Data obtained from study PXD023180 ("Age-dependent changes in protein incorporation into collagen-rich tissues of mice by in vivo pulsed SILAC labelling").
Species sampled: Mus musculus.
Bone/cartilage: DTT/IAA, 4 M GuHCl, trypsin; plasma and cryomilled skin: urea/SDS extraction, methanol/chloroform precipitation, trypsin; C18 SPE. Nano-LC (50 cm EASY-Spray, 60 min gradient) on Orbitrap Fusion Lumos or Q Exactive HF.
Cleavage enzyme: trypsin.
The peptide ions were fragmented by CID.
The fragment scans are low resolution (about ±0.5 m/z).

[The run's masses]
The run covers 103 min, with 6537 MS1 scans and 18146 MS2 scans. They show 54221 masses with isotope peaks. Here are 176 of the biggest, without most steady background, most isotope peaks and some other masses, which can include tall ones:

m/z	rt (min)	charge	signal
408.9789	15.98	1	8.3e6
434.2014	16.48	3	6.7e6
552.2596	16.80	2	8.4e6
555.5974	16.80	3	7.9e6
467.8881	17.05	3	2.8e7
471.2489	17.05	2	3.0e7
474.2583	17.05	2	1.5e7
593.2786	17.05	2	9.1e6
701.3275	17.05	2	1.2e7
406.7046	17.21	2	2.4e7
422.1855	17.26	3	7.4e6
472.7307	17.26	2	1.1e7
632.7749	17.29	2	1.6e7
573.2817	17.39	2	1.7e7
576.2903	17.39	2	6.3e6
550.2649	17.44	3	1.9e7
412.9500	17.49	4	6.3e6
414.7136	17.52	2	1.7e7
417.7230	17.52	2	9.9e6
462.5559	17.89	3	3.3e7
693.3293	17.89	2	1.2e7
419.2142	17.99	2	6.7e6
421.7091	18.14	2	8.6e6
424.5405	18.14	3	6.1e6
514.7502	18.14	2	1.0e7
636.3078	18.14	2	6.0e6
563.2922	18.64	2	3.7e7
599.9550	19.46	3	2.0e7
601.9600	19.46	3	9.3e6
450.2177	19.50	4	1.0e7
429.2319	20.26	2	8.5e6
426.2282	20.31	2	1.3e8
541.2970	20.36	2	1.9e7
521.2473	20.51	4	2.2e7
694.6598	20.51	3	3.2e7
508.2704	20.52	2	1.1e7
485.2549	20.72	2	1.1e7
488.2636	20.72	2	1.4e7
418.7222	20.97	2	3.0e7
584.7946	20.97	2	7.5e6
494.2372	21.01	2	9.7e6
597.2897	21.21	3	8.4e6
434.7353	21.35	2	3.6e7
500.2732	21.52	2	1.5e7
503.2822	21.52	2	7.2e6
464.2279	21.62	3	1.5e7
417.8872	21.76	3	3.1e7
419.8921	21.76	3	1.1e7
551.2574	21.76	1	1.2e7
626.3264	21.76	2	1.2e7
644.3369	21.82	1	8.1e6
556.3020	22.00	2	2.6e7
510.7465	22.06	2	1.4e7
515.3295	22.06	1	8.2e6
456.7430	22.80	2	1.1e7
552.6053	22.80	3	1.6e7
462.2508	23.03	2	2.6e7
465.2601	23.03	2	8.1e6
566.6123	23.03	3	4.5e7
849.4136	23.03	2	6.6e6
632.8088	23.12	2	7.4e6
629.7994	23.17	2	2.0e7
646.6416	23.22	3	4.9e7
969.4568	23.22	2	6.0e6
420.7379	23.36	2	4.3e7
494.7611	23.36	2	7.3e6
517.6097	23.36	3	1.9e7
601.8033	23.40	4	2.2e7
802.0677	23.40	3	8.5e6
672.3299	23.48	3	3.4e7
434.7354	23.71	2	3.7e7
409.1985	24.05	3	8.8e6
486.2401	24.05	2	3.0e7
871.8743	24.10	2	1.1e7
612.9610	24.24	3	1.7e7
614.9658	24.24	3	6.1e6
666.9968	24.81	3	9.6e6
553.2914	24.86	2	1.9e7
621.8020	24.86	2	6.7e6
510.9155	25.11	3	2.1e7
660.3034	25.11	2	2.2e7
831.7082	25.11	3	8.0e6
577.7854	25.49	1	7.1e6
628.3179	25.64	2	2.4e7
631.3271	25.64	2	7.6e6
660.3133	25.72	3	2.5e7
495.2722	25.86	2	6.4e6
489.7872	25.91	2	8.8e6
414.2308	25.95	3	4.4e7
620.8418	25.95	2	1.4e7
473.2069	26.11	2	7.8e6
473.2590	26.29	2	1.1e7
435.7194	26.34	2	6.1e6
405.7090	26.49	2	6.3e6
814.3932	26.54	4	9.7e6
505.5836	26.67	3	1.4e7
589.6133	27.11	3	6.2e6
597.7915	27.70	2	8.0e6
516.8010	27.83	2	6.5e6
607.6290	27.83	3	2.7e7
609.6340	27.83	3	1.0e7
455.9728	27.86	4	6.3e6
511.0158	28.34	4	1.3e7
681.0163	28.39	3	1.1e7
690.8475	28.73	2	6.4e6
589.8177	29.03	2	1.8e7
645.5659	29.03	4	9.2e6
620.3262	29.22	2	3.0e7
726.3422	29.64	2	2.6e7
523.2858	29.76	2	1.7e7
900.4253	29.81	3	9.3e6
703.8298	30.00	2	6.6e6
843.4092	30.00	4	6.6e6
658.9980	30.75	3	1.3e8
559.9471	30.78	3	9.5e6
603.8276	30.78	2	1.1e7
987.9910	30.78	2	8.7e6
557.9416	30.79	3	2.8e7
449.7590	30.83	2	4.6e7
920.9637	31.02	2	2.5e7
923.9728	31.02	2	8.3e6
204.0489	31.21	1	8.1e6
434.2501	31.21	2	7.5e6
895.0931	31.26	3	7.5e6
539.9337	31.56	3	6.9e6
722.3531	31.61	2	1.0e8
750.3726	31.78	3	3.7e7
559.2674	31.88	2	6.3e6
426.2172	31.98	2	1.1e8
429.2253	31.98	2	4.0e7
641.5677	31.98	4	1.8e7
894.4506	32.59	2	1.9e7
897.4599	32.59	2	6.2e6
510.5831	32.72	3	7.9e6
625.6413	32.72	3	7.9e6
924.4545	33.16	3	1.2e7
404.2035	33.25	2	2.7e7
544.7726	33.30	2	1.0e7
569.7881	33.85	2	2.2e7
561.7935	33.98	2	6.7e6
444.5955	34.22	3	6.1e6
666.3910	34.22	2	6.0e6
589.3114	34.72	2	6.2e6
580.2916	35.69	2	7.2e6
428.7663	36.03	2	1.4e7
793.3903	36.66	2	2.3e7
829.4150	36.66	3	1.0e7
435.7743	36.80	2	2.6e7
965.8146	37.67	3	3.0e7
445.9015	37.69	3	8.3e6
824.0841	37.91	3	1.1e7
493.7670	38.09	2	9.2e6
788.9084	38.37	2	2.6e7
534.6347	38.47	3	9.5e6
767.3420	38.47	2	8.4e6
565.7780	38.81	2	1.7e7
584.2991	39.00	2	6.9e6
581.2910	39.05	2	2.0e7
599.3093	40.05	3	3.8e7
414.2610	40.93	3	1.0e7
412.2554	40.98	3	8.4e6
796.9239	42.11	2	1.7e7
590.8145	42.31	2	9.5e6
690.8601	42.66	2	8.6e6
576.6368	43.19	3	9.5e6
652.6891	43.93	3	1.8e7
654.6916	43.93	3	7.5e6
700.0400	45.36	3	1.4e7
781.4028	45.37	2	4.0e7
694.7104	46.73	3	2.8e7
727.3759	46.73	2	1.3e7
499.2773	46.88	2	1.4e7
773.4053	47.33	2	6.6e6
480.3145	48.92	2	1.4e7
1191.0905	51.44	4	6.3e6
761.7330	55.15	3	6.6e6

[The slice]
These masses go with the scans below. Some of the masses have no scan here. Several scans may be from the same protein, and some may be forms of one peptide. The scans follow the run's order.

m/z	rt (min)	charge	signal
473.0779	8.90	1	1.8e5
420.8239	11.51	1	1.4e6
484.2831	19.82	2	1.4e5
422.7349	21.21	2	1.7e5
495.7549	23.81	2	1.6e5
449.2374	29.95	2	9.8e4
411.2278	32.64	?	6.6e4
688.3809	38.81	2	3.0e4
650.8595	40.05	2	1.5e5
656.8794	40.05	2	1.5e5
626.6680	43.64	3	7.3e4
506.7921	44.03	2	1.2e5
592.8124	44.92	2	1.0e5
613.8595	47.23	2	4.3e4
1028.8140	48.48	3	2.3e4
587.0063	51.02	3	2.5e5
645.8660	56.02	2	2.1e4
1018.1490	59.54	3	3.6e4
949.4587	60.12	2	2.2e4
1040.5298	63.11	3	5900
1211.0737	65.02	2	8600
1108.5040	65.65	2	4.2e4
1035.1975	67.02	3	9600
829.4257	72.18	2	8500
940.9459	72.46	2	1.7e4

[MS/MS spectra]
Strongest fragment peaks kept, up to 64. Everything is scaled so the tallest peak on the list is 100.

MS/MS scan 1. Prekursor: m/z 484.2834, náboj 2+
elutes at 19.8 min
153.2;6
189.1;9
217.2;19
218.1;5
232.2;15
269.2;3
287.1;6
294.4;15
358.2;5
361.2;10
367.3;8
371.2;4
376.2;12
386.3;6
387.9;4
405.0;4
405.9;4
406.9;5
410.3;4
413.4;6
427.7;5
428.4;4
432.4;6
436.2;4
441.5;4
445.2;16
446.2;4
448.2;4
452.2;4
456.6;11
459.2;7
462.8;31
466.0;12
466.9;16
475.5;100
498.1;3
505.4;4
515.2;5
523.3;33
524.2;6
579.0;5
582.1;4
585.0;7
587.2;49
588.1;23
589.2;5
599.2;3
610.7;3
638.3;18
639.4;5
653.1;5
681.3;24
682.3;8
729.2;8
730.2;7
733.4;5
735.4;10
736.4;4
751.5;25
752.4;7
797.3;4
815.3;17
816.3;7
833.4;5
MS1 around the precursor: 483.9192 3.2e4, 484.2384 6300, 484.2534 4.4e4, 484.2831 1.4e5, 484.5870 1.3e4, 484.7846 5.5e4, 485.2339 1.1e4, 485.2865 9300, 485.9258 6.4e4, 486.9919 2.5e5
Peptide call: SEIDHVK(+6)K(+6)
P(correct): 99%
Explained peaks: 153.2 = y(1), 287.1 = y(2), 386.3 = y(3), 523.3 = y(4), 638.3 = y(5), 751.5 = y(6), 376.2 = y(6)++, 217.2 = b(2), 445.2 = b(4), 681.3 = b(6), 815.3 = b(7), 269.2 = y(2)-H2O, 505.4 = y(4)-H2O, 733.4 = y(6)-H2O, 367.3 = y(6)-H2O++, 189.1 = a(2), 475.5 = precursor-H2O++, 446.2 = b(4) isotope, 524.2 = y(4) isotope, 639.4 = y(5) isotope, 682.3 = b(6) isotope, 752.4 = y(6) isotope, 816.3 = b(7) isotope

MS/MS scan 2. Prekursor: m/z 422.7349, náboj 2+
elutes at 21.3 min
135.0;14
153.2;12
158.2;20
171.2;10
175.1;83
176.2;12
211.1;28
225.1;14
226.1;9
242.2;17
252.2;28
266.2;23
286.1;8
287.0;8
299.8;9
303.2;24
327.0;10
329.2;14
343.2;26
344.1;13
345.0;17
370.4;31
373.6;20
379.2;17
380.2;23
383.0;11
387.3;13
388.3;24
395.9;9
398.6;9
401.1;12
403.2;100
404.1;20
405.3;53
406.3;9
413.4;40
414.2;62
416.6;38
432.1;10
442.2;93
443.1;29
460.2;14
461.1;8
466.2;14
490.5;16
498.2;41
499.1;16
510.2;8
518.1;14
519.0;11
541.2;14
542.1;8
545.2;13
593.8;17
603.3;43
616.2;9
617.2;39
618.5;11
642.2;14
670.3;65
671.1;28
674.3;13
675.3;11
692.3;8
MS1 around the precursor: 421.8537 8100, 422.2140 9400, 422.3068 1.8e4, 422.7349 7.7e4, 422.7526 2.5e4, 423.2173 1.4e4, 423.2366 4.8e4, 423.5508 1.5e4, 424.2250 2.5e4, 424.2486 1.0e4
Peptide call: ARVDVER
P(correct): 90%
Explained peaks: 175.1 = y(1), 403.2 = y(3), 617.2 = y(5), 442.2 = b(4), 541.2 = b(5), 670.3 = b(6), 286.1 = y(2)-H2O, 211.1 = b(2)-NH3, 413.4 = precursor-H2O++, 404.1 = y(3) isotope, 443.1 = b(4) isotope, 671.1 = b(6) isotope

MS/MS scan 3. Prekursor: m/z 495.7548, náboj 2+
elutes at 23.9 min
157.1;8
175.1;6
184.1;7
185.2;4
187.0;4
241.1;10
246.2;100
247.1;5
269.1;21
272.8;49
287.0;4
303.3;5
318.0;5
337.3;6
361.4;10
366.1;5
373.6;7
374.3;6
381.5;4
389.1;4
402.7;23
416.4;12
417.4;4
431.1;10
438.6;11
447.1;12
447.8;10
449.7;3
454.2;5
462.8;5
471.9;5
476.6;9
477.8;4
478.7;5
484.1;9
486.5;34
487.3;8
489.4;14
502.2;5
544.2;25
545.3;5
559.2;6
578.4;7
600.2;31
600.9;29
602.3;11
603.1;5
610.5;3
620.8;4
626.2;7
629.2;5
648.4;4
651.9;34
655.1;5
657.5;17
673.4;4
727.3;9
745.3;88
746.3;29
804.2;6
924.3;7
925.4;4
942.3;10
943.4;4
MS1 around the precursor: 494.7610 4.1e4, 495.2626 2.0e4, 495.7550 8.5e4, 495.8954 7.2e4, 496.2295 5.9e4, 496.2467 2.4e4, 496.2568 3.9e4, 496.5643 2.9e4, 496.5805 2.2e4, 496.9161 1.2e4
Peptide call: GEMALKDAR
P(correct): 99%
Explained peaks: 175.1 = y(1), 246.2 = y(2), 361.4 = y(3), 489.4 = y(4), 602.3 = y(5), 673.4 = y(6), 337.3 = y(6)++, 402.7 = y(7)++, 187.0 = b(2), 389.1 = b(4), 502.2 = b(5), 745.3 = b(7), 157.1 = y(1)-H2O, 727.3 = b(7)-H2O, 486.5 = precursor-H2O++, 603.1 = y(5) isotope, 746.3 = b(7) isotope

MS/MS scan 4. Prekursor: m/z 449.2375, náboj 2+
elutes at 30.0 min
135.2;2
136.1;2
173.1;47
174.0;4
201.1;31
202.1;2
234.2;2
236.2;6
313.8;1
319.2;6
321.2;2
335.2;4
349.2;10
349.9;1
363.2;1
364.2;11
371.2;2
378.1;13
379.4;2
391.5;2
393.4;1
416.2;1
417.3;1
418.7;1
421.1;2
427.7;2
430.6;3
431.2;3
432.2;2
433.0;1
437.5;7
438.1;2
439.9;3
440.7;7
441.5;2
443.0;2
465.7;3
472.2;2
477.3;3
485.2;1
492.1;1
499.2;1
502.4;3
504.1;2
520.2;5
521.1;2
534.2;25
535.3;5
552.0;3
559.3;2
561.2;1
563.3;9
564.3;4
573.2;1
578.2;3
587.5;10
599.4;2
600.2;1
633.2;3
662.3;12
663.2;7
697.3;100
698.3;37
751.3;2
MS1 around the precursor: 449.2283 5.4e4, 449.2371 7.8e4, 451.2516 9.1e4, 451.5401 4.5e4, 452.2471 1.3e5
Peptide call: SLYGVGSSK
P(correct): 99%
Explained peaks: 321.2 = y(3), 378.1 = y(4), 477.3 = y(5), 534.2 = y(6), 697.3 = y(7), 349.2 = y(7)++, 201.1 = b(2), 364.2 = b(3), 421.1 = b(4), 520.2 = b(5), 173.1 = a(2), 136.1 = Imm-Y, 521.1 = b(5) isotope, 535.3 = y(6) isotope, 698.3 = y(7) isotope

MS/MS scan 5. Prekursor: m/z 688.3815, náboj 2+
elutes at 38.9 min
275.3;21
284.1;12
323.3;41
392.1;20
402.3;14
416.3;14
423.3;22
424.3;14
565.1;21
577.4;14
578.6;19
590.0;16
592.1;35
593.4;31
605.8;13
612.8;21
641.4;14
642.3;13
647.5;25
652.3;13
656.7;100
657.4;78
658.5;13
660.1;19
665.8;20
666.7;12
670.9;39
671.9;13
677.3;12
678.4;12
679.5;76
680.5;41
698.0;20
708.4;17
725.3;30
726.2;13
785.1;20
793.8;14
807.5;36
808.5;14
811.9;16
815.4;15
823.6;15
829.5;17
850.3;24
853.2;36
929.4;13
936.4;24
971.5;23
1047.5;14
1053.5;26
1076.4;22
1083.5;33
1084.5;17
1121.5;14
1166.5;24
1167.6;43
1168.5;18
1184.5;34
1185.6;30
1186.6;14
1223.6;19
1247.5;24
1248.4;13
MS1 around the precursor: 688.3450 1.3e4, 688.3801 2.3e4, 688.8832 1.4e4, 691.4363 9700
Peptide call: GK(+6)TM(ox)EEILEGLK(+6)
P(correct): 99%
Explained peaks: 323.3 = y(3), 565.1 = y(5), 678.4 = y(6), 807.5 = y(7), 936.4 = y(8), 1083.5 = y(9), 1184.5 = y(10), 1053.5 = b(9), 1223.6 = b(11), 1166.5 = y(10)-H2O, 275.3 = b(3)-H2O, 679.5 = precursor-H2O++, 808.5 = y(7) isotope, 1084.5 = y(9) isotope, 1185.6 = y(10) isotope

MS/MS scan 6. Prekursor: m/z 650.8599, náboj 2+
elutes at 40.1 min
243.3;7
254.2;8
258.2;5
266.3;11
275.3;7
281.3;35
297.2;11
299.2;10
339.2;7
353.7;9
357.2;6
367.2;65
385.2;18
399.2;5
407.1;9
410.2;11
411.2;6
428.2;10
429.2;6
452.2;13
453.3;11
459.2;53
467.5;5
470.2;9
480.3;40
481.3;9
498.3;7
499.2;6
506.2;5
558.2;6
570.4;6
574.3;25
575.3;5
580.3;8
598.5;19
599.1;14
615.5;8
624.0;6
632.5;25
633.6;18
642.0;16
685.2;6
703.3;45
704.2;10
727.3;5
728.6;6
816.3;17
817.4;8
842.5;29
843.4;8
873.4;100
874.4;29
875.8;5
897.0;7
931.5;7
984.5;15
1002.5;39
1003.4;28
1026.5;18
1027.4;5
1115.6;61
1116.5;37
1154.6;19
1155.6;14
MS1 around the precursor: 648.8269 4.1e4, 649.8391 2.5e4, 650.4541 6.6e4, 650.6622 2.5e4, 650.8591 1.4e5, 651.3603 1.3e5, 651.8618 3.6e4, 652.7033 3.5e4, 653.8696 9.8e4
Peptide call: GKLEGLEDALQK
P(correct): 99%
Explained peaks: 275.3 = y(2), 459.2 = y(4), 574.3 = y(5), 703.3 = y(6), 816.3 = y(7), 873.4 = y(8), 1002.5 = y(9), 1115.6 = y(10), 558.2 = y(10)++, 299.2 = b(3), 428.2 = b(4), 727.3 = b(7), 842.5 = b(8), 1026.5 = b(10), 1154.6 = b(11), 258.2 = y(2)-NH3, 984.5 = y(9)-H2O, 281.3 = b(3)-H2O, 410.2 = b(4)-H2O, 580.3 = b(6)-H2O, 570.4 = a(6), 642.0 = precursor-H2O++, 575.3 = y(5) isotope, 704.2 = y(6) isotope, 817.4 = y(7) isotope, 843.4 = b(8) isotope, 874.4 = y(8) isotope, 1003.4 = y(9) isotope, 1027.4 = b(10) isotope, 1116.5 = y(10) isotope, 1155.6 = b(11) isotope

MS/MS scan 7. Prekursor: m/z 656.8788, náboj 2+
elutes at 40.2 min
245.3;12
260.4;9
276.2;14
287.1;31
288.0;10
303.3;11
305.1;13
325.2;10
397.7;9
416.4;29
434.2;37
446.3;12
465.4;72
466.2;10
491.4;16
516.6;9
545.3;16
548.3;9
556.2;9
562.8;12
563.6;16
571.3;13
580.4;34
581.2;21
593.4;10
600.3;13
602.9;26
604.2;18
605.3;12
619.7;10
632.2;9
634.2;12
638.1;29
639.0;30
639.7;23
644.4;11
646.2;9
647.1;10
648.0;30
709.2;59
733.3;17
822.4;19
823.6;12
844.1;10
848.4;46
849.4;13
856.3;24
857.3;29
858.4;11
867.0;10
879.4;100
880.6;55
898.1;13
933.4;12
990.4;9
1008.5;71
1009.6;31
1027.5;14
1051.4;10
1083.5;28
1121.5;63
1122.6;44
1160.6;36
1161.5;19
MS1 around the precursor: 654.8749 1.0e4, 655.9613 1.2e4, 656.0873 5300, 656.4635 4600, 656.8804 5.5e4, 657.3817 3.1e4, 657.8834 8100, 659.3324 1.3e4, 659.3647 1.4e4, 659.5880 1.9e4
Peptide call: GK(+6)LEGLEDALQK(+6)
P(correct): 99%
Explained peaks: 465.4 = y(4), 580.4 = y(5), 709.2 = y(6), 822.4 = y(7), 879.4 = y(8), 1008.5 = y(9), 1121.5 = y(10), 305.1 = b(3), 434.2 = b(4), 491.4 = b(5), 604.2 = b(6), 733.3 = b(7), 848.4 = b(8), 1160.6 = b(11), 287.1 = b(3)-H2O, 648.0 = precursor-H2O++, 466.2 = y(4) isotope, 849.4 = b(8) isotope, 880.6 = y(8) isotope, 1009.6 = y(9) isotope, 1122.6 = y(10) isotope, 1161.5 = b(11) isotope

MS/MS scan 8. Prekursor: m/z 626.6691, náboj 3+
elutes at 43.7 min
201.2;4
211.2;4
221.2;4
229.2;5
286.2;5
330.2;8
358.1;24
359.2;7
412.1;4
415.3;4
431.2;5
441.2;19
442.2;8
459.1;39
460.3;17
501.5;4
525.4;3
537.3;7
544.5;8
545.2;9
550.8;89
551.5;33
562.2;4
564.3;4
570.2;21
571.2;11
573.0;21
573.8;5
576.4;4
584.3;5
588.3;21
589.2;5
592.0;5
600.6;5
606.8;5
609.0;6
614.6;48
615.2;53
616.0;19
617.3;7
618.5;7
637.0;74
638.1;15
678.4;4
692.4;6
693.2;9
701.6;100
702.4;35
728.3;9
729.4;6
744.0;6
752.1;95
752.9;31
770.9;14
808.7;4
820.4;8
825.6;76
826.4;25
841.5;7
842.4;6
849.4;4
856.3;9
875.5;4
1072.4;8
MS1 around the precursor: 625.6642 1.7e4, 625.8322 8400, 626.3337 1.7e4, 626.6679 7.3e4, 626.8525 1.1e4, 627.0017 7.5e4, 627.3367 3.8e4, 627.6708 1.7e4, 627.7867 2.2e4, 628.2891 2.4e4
Peptide call: EVFTEQADLSGITEAK(+6)K(+6)
P(correct): 99%
Explained peaks: 358.1 = y(3), 588.3 = y(5), 537.3 = y(10)++, 573.0 = y(11)++, 637.0 = y(12)++, 752.1 = y(14)++, 825.6 = y(15)++, 550.8 = y(15)+++, 229.2 = b(2), 570.2 = y(5)-H2O, 459.1 = b(4)-H2O, 201.2 = a(2), 701.6 = y(13)++ or y(6), 359.2 = y(3) isotope, 571.2 = y(5)-H2O isotope

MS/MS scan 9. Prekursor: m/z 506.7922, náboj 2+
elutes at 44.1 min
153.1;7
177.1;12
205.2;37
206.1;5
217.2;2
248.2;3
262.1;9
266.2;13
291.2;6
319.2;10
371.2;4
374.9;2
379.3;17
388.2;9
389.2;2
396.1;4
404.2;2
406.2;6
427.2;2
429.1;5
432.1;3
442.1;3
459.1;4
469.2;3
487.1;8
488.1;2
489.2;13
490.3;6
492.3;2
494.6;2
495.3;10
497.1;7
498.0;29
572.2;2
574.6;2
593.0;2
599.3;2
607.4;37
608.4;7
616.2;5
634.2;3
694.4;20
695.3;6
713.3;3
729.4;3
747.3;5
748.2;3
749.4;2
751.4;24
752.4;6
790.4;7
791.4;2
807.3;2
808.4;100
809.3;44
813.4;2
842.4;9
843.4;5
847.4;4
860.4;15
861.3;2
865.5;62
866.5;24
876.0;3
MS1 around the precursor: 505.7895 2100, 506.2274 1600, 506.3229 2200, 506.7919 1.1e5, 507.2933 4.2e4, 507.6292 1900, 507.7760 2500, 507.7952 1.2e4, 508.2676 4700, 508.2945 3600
Peptide call: FGGGSVELLK(+6)
P(correct): 99%
Explained peaks: 153.1 = y(1), 266.2 = y(2), 379.3 = y(3), 607.4 = y(5), 694.4 = y(6), 751.4 = y(7), 808.4 = y(8), 865.5 = y(9), 205.2 = b(2), 262.1 = b(3), 319.2 = b(4), 406.2 = b(5), 634.2 = b(7), 747.3 = b(8), 860.4 = b(9), 248.2 = y(2)-H2O, 790.4 = y(8)-H2O, 847.4 = y(9)-H2O, 388.2 = b(5)-H2O, 616.2 = b(7)-H2O, 729.4 = b(8)-H2O, 842.4 = b(9)-H2O, 177.1 = a(2), 291.2 = a(4), 498.0 = precursor-H2O++, 389.2 = b(5)-H2O isotope, 608.4 = y(5) isotope, 695.3 = y(6) isotope, 752.4 = y(7) isotope, 809.3 = y(8) isotope, 843.4 = b(9)-H2O isotope, 861.3 = b(9) isotope, 866.5 = y(9) isotope

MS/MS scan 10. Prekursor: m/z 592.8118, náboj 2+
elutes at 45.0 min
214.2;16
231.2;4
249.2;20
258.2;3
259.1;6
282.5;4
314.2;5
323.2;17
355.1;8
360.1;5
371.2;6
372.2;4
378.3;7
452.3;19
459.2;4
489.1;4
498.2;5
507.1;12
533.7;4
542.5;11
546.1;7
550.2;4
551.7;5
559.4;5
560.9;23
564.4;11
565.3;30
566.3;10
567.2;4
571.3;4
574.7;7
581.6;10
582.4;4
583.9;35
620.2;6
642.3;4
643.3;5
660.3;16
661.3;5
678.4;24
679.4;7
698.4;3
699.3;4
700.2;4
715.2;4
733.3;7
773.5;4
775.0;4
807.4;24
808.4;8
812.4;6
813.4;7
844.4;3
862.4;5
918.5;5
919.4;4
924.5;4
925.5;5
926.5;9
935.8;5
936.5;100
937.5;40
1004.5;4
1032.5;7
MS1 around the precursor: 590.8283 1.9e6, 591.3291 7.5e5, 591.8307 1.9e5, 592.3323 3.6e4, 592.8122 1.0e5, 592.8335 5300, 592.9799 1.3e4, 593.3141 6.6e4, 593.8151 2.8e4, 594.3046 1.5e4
Relative to scan 5, this peptide measures about 191.14 Da lighter. Shared peaks include that scan's y(3), y(5), y(6), y(7) and y(8). Moved by the same mass: scan 5's b(9) to 862.4 (b(7) here), b(11) to 1032.5 (b(9) here).
Peptide call: TM(ox)EEILEGLK(+6)
P(correct): 99%
Explained peaks: 323.2 = y(3), 452.3 = y(4), 565.3 = y(5), 678.4 = y(6), 807.4 = y(7), 936.5 = y(8), 542.5 = y(9)++, 507.1 = b(4), 620.2 = b(5), 733.3 = b(6), 862.4 = b(7), 1032.5 = b(9), 660.3 = y(6)-H2O, 918.5 = y(8)-H2O, 231.2 = b(2)-H2O, 360.1 = b(3)-H2O, 489.1 = b(4)-H2O, 844.4 = b(7)-H2O, 1004.5 = a(9), 249.2 = y(2)-NH3 or b(2), 583.9 = precursor-H2O++, 566.3 = y(5) isotope, 679.4 = y(6) isotope, 808.4 = y(7) isotope, 937.5 = y(8) isotope

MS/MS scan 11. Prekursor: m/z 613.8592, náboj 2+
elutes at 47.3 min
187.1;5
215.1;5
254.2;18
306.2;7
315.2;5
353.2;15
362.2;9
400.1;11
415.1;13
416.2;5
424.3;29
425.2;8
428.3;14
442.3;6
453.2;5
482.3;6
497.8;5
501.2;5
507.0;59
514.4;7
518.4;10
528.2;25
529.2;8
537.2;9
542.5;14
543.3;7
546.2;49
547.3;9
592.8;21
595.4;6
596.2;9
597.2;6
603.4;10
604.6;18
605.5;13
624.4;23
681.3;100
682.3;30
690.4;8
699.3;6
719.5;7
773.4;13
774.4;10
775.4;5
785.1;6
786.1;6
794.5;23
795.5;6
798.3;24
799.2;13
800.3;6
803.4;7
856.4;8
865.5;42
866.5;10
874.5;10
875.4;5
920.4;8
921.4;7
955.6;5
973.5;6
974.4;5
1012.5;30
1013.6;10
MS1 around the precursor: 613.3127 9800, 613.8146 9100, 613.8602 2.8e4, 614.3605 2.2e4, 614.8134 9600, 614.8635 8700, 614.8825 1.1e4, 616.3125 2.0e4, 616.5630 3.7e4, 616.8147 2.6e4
Peptide call: TLM(ox)ALGSLAVTK(+6)
P(correct): 99%
Explained peaks: 254.2 = y(2), 353.2 = y(3), 424.3 = y(4), 537.2 = y(5), 624.4 = y(6), 681.3 = y(7), 794.5 = y(8), 865.5 = y(9), 1012.5 = y(10), 507.0 = y(10)++, 215.1 = b(2), 362.2 = b(3), 546.2 = b(5), 603.4 = b(6), 690.4 = b(7), 803.4 = b(8), 874.5 = b(9), 973.5 = b(10), 415.1 = b(4)-H2O, 528.2 = b(5)-H2O, 856.4 = b(9)-H2O, 955.6 = b(10)-H2O, 187.1 = a(2), 518.4 = a(5), 425.2 = y(4) isotope, 529.2 = b(5)-H2O isotope, 547.3 = b(5) isotope, 682.3 = y(7) isotope, 795.5 = y(8) isotope, 866.5 = y(9) isotope, 875.4 = b(9) isotope, 974.4 = b(10) isotope, 1013.6 = y(10) isotope

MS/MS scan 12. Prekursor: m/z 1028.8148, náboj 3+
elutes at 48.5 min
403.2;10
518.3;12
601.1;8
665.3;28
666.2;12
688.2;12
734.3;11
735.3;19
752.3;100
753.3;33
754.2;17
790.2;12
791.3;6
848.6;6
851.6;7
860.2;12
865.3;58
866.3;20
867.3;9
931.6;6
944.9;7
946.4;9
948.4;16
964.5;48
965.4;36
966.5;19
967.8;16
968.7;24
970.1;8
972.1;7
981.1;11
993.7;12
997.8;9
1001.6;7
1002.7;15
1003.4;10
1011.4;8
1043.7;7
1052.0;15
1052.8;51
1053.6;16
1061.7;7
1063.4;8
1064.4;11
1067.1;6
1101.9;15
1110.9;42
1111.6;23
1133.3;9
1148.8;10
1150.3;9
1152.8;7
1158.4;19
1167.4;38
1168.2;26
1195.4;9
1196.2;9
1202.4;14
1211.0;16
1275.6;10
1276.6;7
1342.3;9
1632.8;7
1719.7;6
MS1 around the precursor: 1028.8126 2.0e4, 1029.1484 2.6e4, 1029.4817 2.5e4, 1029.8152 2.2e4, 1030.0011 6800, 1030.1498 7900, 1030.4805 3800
Peptide call: ALYEAELSQM(ox)QTHISDTSVVLSM(ox)DNNR
P(correct): 35%
Explained peaks: 403.2 = y(3), 518.3 = y(4), 665.3 = y(5), 752.3 = y(6), 865.3 = y(7), 964.5 = y(8), 1063.4 = y(9), 790.2 = b(7), 860.2 = b(15)++, 1011.4 = b(18)++, 1110.9 = b(20)++, 1167.4 = b(21)++, 1211.0 = b(22)++, 734.3 = y(6)-H2O, 735.3 = y(6)-NH3, 946.4 = y(8)-H2O, 1002.7 = b(18)-H2O++, 1052.0 = b(19)-H2O++, 967.8 = b(17)++ or y(25)+++, 1275.6 = b(23)-NH3++ or b(23)-H2O++, 666.2 = y(5) isotope, 753.3 = y(6) isotope, 791.3 = b(7) isotope, 866.3 = y(7) isotope, 965.4 = y(8) isotope

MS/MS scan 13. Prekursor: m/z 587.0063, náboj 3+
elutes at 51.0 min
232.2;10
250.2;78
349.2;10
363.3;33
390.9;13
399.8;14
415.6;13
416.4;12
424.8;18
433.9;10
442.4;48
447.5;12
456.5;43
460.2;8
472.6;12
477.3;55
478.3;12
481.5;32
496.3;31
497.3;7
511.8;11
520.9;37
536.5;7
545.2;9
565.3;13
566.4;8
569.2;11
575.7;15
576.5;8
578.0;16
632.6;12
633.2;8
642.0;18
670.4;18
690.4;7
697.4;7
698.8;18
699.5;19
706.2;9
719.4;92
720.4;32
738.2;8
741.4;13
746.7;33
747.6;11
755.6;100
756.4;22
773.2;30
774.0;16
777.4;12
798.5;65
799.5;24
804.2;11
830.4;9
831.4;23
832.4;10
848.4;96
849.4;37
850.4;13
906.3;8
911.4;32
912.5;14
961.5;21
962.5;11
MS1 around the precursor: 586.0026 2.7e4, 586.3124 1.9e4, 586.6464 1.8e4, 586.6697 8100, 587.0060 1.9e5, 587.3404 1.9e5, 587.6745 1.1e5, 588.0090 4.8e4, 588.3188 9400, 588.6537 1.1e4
Peptide call: K(+6)TLFSSQIEELNLPK(+6)
P(correct): 99%
Explained peaks: 250.2 = y(2), 363.3 = y(3), 477.3 = y(4), 719.4 = y(6), 848.4 = y(7), 424.8 = y(7)++, 961.5 = y(8), 481.5 = y(8)++, 545.2 = y(9)++, 632.6 = y(11)++, 706.2 = y(12)++, 349.2 = b(3), 496.3 = b(4), 670.4 = b(6), 798.5 = b(7), 399.8 = b(7)++, 911.4 = b(8), 456.5 = b(8)++, 520.9 = b(9)++, 642.0 = b(11)++, 698.8 = b(12)++, 755.6 = b(13)++, 460.2 = y(4)-NH3, 831.4 = y(7)-NH3, 536.5 = y(9)-H2O++, 565.3 = b(5)-H2O, 390.9 = b(7)-H2O++, 511.8 = b(9)-H2O++, 804.2 = b(14)++ or y(14)-H2O++, 497.3 = b(4) isotope, 720.4 = y(6) isotope, 799.5 = b(7) isotope, 832.4 = y(7)-NH3 isotope, 849.4 = y(7) isotope, 912.5 = b(8) isotope, 962.5 = y(8) isotope

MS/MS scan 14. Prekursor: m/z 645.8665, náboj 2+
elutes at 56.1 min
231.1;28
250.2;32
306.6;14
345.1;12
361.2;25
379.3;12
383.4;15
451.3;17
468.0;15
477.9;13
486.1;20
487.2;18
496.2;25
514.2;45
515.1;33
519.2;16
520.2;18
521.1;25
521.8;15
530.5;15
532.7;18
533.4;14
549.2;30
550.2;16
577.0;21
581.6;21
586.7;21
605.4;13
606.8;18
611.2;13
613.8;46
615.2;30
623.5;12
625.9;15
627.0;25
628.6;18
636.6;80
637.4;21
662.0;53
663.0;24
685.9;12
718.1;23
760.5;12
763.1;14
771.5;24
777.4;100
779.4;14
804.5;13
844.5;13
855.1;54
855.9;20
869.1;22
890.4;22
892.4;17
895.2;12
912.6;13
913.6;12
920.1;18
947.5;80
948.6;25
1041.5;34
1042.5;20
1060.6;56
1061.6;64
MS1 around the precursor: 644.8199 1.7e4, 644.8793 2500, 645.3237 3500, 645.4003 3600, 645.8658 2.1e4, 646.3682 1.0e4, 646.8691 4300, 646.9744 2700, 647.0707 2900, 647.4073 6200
Peptide call: TELGLDLGLEPK(+6)
P(correct): 99%
Explained peaks: 250.2 = y(2), 379.3 = y(3), 549.2 = y(5), 777.4 = y(7), 890.4 = y(8), 947.5 = y(9), 1060.6 = y(10), 231.1 = b(2), 514.2 = b(5), 912.6 = b(9), 1041.5 = b(10), 361.2 = y(3)-H2O, 496.2 = b(5)-H2O, 611.2 = b(6)-H2O, 636.6 = precursor-H2O++, 948.6 = y(9) isotope, 1042.5 = b(10) isotope

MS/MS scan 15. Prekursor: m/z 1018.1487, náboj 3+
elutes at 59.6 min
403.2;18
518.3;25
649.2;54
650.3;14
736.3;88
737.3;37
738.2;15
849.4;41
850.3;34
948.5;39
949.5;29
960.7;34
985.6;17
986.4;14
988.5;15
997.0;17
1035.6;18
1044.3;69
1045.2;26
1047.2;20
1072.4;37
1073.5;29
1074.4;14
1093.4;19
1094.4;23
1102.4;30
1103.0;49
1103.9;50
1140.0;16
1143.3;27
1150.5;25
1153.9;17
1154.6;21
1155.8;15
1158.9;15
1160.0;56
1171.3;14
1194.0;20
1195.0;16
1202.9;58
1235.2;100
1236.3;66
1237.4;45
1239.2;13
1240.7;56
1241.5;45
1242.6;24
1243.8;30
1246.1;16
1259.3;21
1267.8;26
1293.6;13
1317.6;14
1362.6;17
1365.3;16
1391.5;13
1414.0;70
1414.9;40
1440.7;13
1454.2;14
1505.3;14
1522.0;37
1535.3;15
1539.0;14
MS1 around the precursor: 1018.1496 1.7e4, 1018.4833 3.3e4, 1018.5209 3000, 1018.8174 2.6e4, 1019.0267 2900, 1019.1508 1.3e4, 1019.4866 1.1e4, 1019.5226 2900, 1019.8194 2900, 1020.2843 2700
Peptide call: VLYDAELSQMQTHVSDTSVVLSMDNNR
P(correct): 75%
Lower-ranked matches: ALYEAELSQMQTHISDTSVVLSMDNNR (confidence 10%)
The evidence is split between these peptides.
Explained peaks under the best match: 403.2 = y(3), 518.3 = y(4), 649.2 = y(5), 736.3 = y(6), 849.4 = y(7), 948.5 = y(8), 1246.1 = y(22)++, 1150.5 = b(10), 1103.0 = b(20)++, 1158.9 = b(21)++, 1202.9 = b(22)++, 1362.6 = b(12)-NH3, 1259.3 = b(23)-H2O++, 650.3 = y(5) isotope, 737.3 = y(6) isotope, 949.5 = y(8) isotope

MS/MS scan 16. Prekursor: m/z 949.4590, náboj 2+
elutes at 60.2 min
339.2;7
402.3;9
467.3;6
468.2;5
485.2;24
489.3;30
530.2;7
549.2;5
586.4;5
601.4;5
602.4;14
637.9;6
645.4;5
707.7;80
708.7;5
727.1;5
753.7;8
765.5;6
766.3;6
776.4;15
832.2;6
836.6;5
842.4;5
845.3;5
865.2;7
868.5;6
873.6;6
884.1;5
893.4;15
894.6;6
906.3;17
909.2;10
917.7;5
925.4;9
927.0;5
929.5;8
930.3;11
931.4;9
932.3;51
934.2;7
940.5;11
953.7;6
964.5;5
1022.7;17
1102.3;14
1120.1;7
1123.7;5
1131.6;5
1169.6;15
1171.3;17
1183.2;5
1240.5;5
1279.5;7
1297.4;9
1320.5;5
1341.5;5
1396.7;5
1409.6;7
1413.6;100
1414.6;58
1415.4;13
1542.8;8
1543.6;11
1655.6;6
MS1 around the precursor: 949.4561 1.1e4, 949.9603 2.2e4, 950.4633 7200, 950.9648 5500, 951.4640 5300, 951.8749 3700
Peptide call: QNLEPM(ox)FEQYISNLR
P(correct): 99%
Explained peaks: 402.3 = y(3), 489.3 = y(4), 602.4 = y(5), 765.5 = y(6), 893.4 = y(7), 1022.7 = y(8), 1169.6 = y(9), 1413.6 = y(11), 707.7 = y(11)++, 1542.8 = y(12), 485.2 = b(4), 1409.6 = b(11), 1396.7 = y(11)-NH3, 339.2 = b(3)-NH3, 467.3 = b(4)-H2O, 1279.5 = b(10)-NH3, 940.5 = precursor-H2O++, 1414.6 = y(11) isotope

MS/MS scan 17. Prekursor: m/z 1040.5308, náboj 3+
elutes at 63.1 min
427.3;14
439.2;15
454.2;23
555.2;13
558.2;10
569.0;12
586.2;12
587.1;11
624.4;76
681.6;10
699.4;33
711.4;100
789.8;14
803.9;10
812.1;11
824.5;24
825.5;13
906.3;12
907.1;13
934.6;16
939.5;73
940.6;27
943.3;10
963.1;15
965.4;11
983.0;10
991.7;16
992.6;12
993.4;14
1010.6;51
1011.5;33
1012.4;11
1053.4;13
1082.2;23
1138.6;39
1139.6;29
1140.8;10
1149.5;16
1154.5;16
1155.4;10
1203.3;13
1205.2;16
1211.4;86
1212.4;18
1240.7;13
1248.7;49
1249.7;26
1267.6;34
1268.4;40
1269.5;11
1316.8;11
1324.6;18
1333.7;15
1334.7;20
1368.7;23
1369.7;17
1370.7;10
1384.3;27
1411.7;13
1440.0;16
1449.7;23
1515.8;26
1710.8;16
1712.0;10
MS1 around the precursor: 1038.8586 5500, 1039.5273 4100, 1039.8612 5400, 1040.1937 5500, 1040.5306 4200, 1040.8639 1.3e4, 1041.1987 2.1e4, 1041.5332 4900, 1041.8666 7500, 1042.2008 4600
Peptide call: LEEDVLP(ox)EMGIK(+6)EVFTEQADLSGITEAK(+6)
P(correct): 55%
Lower-ranked matches: LEEDVLPEM(ox)GIK(+6)EVFTEQADLSGITEAK(+6) (confidence 40%)
These differ only in where the modification sits.
Explained peaks under the best match: 454.2 = y(4), 624.4 = y(6), 711.4 = y(7), 824.5 = y(8), 939.5 = y(9), 1010.6 = y(10), 1138.6 = y(11), 1368.7 = y(13), 1515.8 = y(14), 1154.5 = y(21)++, 1211.4 = y(22)++, 586.2 = b(5), 699.4 = b(6), 991.7 = b(17)++, 1205.2 = b(21)++, 1248.7 = b(22)++, 1333.7 = b(24)++, 1384.3 = b(25)++, 1082.2 = b(19)-H2O++, 1324.6 = b(24)-H2O++, 1267.6 = y(12) or y(23)++, 825.5 = y(8) isotope, 940.6 = y(9) isotope, 1011.5 = y(10) isotope, 1139.6 = y(11) isotope, 1369.7 = y(13) isotope

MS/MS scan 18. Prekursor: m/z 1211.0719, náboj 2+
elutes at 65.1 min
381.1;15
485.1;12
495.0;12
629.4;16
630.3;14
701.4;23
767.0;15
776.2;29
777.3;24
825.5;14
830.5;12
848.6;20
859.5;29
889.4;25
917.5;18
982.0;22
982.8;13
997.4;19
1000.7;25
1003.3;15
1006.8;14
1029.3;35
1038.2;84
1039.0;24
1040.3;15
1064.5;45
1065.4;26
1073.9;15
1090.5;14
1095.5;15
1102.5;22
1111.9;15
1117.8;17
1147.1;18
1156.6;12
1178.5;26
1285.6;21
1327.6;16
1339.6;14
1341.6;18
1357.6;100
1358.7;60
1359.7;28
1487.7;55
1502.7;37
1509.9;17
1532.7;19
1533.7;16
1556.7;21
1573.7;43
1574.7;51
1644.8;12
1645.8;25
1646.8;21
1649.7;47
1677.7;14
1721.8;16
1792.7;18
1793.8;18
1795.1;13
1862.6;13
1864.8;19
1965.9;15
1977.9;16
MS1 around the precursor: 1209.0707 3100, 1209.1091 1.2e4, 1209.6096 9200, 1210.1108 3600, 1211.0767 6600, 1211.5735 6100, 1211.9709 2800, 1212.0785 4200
Peptide call: AFGAPGEAFSEPEEILFANSM(ox)GK(+6)
P(correct): 99%
Explained peaks: 629.4 = y(6), 889.4 = y(8), 1357.6 = y(12), 1573.7 = y(14), 1038.2 = y(19)++, 1102.5 = y(21)++, 630.3 = b(7), 701.4 = b(8), 1064.5 = b(11), 1532.7 = b(15), 1645.8 = b(16), 1792.7 = b(17), 1339.6 = y(12)-H2O, 1556.7 = y(14)-NH3, 830.5 = b(9)-H2O, 917.5 = b(10)-H2O, 1977.9 = y(18) or b(19), 1065.4 = b(11) isotope, 1358.7 = y(12) isotope, 1533.7 = b(15) isotope, 1574.7 = y(14) isotope, 1646.8 = b(16) isotope, 1793.8 = b(17) isotope

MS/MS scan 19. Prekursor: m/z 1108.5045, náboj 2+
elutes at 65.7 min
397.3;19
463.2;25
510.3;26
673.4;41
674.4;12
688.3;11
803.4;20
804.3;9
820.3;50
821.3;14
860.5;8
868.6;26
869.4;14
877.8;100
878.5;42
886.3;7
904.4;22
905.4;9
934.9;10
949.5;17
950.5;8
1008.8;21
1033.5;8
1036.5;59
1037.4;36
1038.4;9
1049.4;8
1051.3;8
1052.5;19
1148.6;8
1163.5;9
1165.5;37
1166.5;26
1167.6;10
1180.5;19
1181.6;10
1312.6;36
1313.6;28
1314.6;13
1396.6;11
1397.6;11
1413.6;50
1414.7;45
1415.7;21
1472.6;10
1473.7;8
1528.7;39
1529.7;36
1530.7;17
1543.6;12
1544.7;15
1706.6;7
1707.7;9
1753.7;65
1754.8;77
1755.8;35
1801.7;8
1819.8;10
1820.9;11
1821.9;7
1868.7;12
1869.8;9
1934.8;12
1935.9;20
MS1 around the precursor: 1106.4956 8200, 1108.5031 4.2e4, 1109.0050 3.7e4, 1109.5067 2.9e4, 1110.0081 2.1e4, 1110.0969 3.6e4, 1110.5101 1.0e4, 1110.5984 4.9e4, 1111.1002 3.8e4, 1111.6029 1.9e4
Peptide call: ISFDPQDTFESEFYLDEK(+6)
P(correct): 99%
Explained peaks: 397.3 = y(3), 510.3 = y(4), 673.4 = y(5), 820.3 = y(6), 949.5 = y(7), 1036.5 = y(8), 1165.5 = y(9), 1312.6 = y(10), 1413.6 = y(11), 1528.7 = y(12), 1753.7 = y(14), 877.8 = y(14)++, 1868.7 = y(15), 934.9 = y(15)++, 1008.8 = y(16)++, 463.2 = b(4), 688.3 = b(6), 803.4 = b(7), 904.4 = b(8), 1051.3 = b(9), 1180.5 = b(10), 1396.6 = b(12), 1543.6 = b(13), 1706.6 = b(14), 1819.8 = b(15), 1934.8 = b(16), 868.6 = y(14)-H2O++, 886.3 = b(8)-H2O, 1033.5 = b(9)-H2O, 1163.5 = b(10)-NH3, 1801.7 = b(15)-H2O, 674.4 = y(5) isotope, 804.3 = b(7) isotope, 821.3 = y(6) isotope, 905.4 = b(8) isotope, 950.5 = y(7) isotope, 1037.4 = y(8) isotope, 1166.5 = y(9) isotope, 1181.6 = b(10) isotope, 1313.6 = y(10) isotope, 1397.6 = b(12) isotope, 1414.7 = y(11) isotope, 1529.7 = y(12) isotope, 1707.7 = b(14) isotope, 1754.8 = y(14) isotope, 1820.9 = b(15) isotope, 1869.8 = y(15) isotope

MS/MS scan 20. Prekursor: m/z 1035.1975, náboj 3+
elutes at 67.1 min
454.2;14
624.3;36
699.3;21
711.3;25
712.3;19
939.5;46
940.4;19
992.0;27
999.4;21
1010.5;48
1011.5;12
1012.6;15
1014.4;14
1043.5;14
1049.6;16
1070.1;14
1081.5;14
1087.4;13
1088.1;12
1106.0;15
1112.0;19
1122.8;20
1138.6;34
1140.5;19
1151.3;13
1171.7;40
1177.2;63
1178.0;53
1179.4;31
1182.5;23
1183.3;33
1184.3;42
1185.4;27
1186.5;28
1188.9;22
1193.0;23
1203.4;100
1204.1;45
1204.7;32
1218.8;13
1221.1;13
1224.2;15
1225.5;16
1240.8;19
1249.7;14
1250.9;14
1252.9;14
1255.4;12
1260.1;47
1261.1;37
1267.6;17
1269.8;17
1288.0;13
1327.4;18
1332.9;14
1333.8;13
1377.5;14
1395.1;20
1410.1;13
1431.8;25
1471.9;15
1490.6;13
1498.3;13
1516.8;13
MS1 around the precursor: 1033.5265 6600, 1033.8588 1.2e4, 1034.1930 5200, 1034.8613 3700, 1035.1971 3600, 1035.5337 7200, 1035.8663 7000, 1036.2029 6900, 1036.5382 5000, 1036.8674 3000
Peptide call: LEEDVLPEMGIK(+6)EVFTEQADLSGITEAK(+6)
P(correct): 90%
Explained peaks: 454.2 = y(4), 624.3 = y(6), 711.3 = y(7), 939.5 = y(9), 1010.5 = y(10), 1138.6 = y(11), 1267.6 = y(12), 1203.4 = y(22)++, 699.3 = b(6), 1140.5 = b(20)++, 1240.8 = b(22)++, 1260.1 = y(23)++ or b(23)-H2O++, 940.4 = y(9) isotope, 1011.5 = y(10) isotope

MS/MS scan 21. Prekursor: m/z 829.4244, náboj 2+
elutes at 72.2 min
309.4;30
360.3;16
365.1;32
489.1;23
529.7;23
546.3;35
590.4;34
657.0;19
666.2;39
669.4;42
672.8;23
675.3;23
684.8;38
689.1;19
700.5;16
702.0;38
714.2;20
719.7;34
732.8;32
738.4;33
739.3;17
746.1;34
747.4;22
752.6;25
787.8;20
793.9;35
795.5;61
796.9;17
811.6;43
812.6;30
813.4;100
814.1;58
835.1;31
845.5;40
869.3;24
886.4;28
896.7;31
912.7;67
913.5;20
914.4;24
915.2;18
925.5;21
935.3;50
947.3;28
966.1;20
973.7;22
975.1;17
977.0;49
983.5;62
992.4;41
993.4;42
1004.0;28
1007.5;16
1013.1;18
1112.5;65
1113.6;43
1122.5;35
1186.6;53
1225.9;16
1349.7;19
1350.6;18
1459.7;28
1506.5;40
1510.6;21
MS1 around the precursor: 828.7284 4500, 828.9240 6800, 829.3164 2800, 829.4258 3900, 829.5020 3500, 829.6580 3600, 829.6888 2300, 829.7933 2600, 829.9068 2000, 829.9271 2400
Peptide call: ADM(ox)VIEAVFEDLGVK(+6)
P(correct): 99%
Explained peaks: 666.2 = y(6), 813.4 = y(7), 912.7 = y(8), 983.5 = y(9), 1112.5 = y(10), 793.9 = y(14)++, 546.3 = b(5), 675.3 = b(6), 845.5 = b(8), 992.4 = b(9), 1349.7 = b(12), 913.5 = y(8) isotope, 1113.6 = y(10) isotope, 1350.6 = b(12) isotope

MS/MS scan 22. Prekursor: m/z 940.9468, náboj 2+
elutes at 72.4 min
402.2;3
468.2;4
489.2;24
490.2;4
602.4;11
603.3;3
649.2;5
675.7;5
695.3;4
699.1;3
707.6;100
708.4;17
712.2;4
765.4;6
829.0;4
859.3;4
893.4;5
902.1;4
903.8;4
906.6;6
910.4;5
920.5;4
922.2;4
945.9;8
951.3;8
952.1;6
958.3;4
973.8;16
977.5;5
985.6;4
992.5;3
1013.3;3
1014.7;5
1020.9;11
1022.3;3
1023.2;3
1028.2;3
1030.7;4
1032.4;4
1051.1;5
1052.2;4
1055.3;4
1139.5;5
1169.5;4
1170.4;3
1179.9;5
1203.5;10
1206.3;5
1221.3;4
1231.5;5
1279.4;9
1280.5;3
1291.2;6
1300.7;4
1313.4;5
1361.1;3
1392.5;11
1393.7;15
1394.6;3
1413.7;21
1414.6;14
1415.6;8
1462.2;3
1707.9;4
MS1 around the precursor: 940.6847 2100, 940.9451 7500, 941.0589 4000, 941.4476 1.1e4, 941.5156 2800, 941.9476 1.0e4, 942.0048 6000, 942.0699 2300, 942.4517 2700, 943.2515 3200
Against scan 16, the neutral mass is about 17.02 Da lighter. Recurring here: that scan's y(3), y(4), y(5), y(6), y(7), y(9), y(11) and y(11)++. Moved by the same mass: scan 16's b(4) to 468.2, b(11) to 1392.5.
Peptide call: (pyro)-QNLEPM(ox)FEQYISNLR
P(correct): 99%
Explained peaks: 402.2 = y(3), 489.2 = y(4), 602.4 = y(5), 765.4 = y(6), 893.4 = y(7), 1169.5 = y(9), 1413.7 = y(11), 707.6 = y(11)++, 468.2 = b(4), 712.2 = b(6), 859.3 = b(7), 1279.4 = b(10), 1392.5 = b(11), 695.3 = b(6)-NH3, 490.2 = y(4) isotope, 603.3 = y(5) isotope, 1170.4 = y(9) isotope, 1280.5 = b(10) isotope, 1414.6 = y(11) isotope

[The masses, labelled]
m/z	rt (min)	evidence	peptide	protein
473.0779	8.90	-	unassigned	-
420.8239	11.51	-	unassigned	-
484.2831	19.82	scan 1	SEIDHVK(+6)K(+6)	Krt6a (or a close relative)
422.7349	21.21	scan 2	ARVDVER	Des
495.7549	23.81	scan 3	GEMALKDAR	Krt6a (or a close relative)
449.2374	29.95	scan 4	SLYGVGSSK	Krt6a (or a close relative)
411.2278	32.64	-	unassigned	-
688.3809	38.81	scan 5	GK(+6)TM(ox)EEILEGLK(+6)	Serpina3k
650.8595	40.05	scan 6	GKLEGLEDALQK	Krt6a (or a close relative)
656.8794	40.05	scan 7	GK(+6)LEGLEDALQK(+6)	Krt6a (or a close relative)
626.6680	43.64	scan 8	EVFTEQADLSGITEAK(+6)K(+6)	Serpina3k
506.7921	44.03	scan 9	FGGGSVELLK(+6)	Hadha
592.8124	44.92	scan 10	TM(ox)EEILEGLK(+6)	Serpina3k
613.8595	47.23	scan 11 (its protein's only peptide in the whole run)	TLM(ox)ALGSLAVTK(+6)	Tagln (rests on one peptide)
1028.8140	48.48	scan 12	ALYEAELSQM(ox)QTHISDTSVVLSM(ox)DNNR (only a guess)	Krt6a (or a close relative), if the peptide is right
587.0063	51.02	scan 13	K(+6)TLFSSQIEELNLPK(+6)	Serpina3k
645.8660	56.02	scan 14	TELGLDLGLEPK(+6)	Mtdh
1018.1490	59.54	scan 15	VLYDAELSQMQTHVSDTSVVLSMDNNR (uncertain)	-
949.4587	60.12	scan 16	QNLEPM(ox)FEQYISNLR	Krt6a (or a close relative)
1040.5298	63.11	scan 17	LEEDVLP(ox)EMGIK(+6)EVFTEQADLSGITEAK(+6) (site uncertain)	Serpina3k
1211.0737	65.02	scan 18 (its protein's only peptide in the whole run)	AFGAPGEAFSEPEEILFANSM(ox)GK(+6)	Asprv1 (rests on one peptide)
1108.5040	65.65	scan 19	ISFDPQDTFESEFYLDEK(+6)	Serpina3k (or a close relative)
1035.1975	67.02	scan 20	LEEDVLPEMGIK(+6)EVFTEQADLSGITEAK(+6)	Serpina3k
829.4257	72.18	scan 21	ADM(ox)VIEAVFEDLGVK(+6)	Hadha
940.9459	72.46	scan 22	(pyro)-QNLEPM(ox)FEQYISNLR	Krt6a (or a close relative)

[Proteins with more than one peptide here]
- Scans 1, 3, 4, 6, 7, 16 and 22: 5 peptides of Keratin, type II cytoskeletal 6A (Krt6a, P50446). These scans cover residues 58-66, 197-211, 382-389 and 405-425 of its 553 residues. Each could also come from a close relative. Scan 12 may belong here too.
- Scans 5, 8, 10, 13, 17, 19 and 20: 6 peptides of Serine (or cysteine) peptidase inhibitor, clade A, member 3K (Serpina3k, A0A0R4J0I1). These scans cover residues 92-103, 218-235, 300-314 and 323-351 of its 418 residues. 1 of the peptides could also come from a close relative.
- Scans 9 and 21: 2 peptides of Trifunctional enzyme subunit alpha, mitochondrial (Hadha, Q8BMS1). These scans cover residues 441-455 and 611-620 of its 763 residues.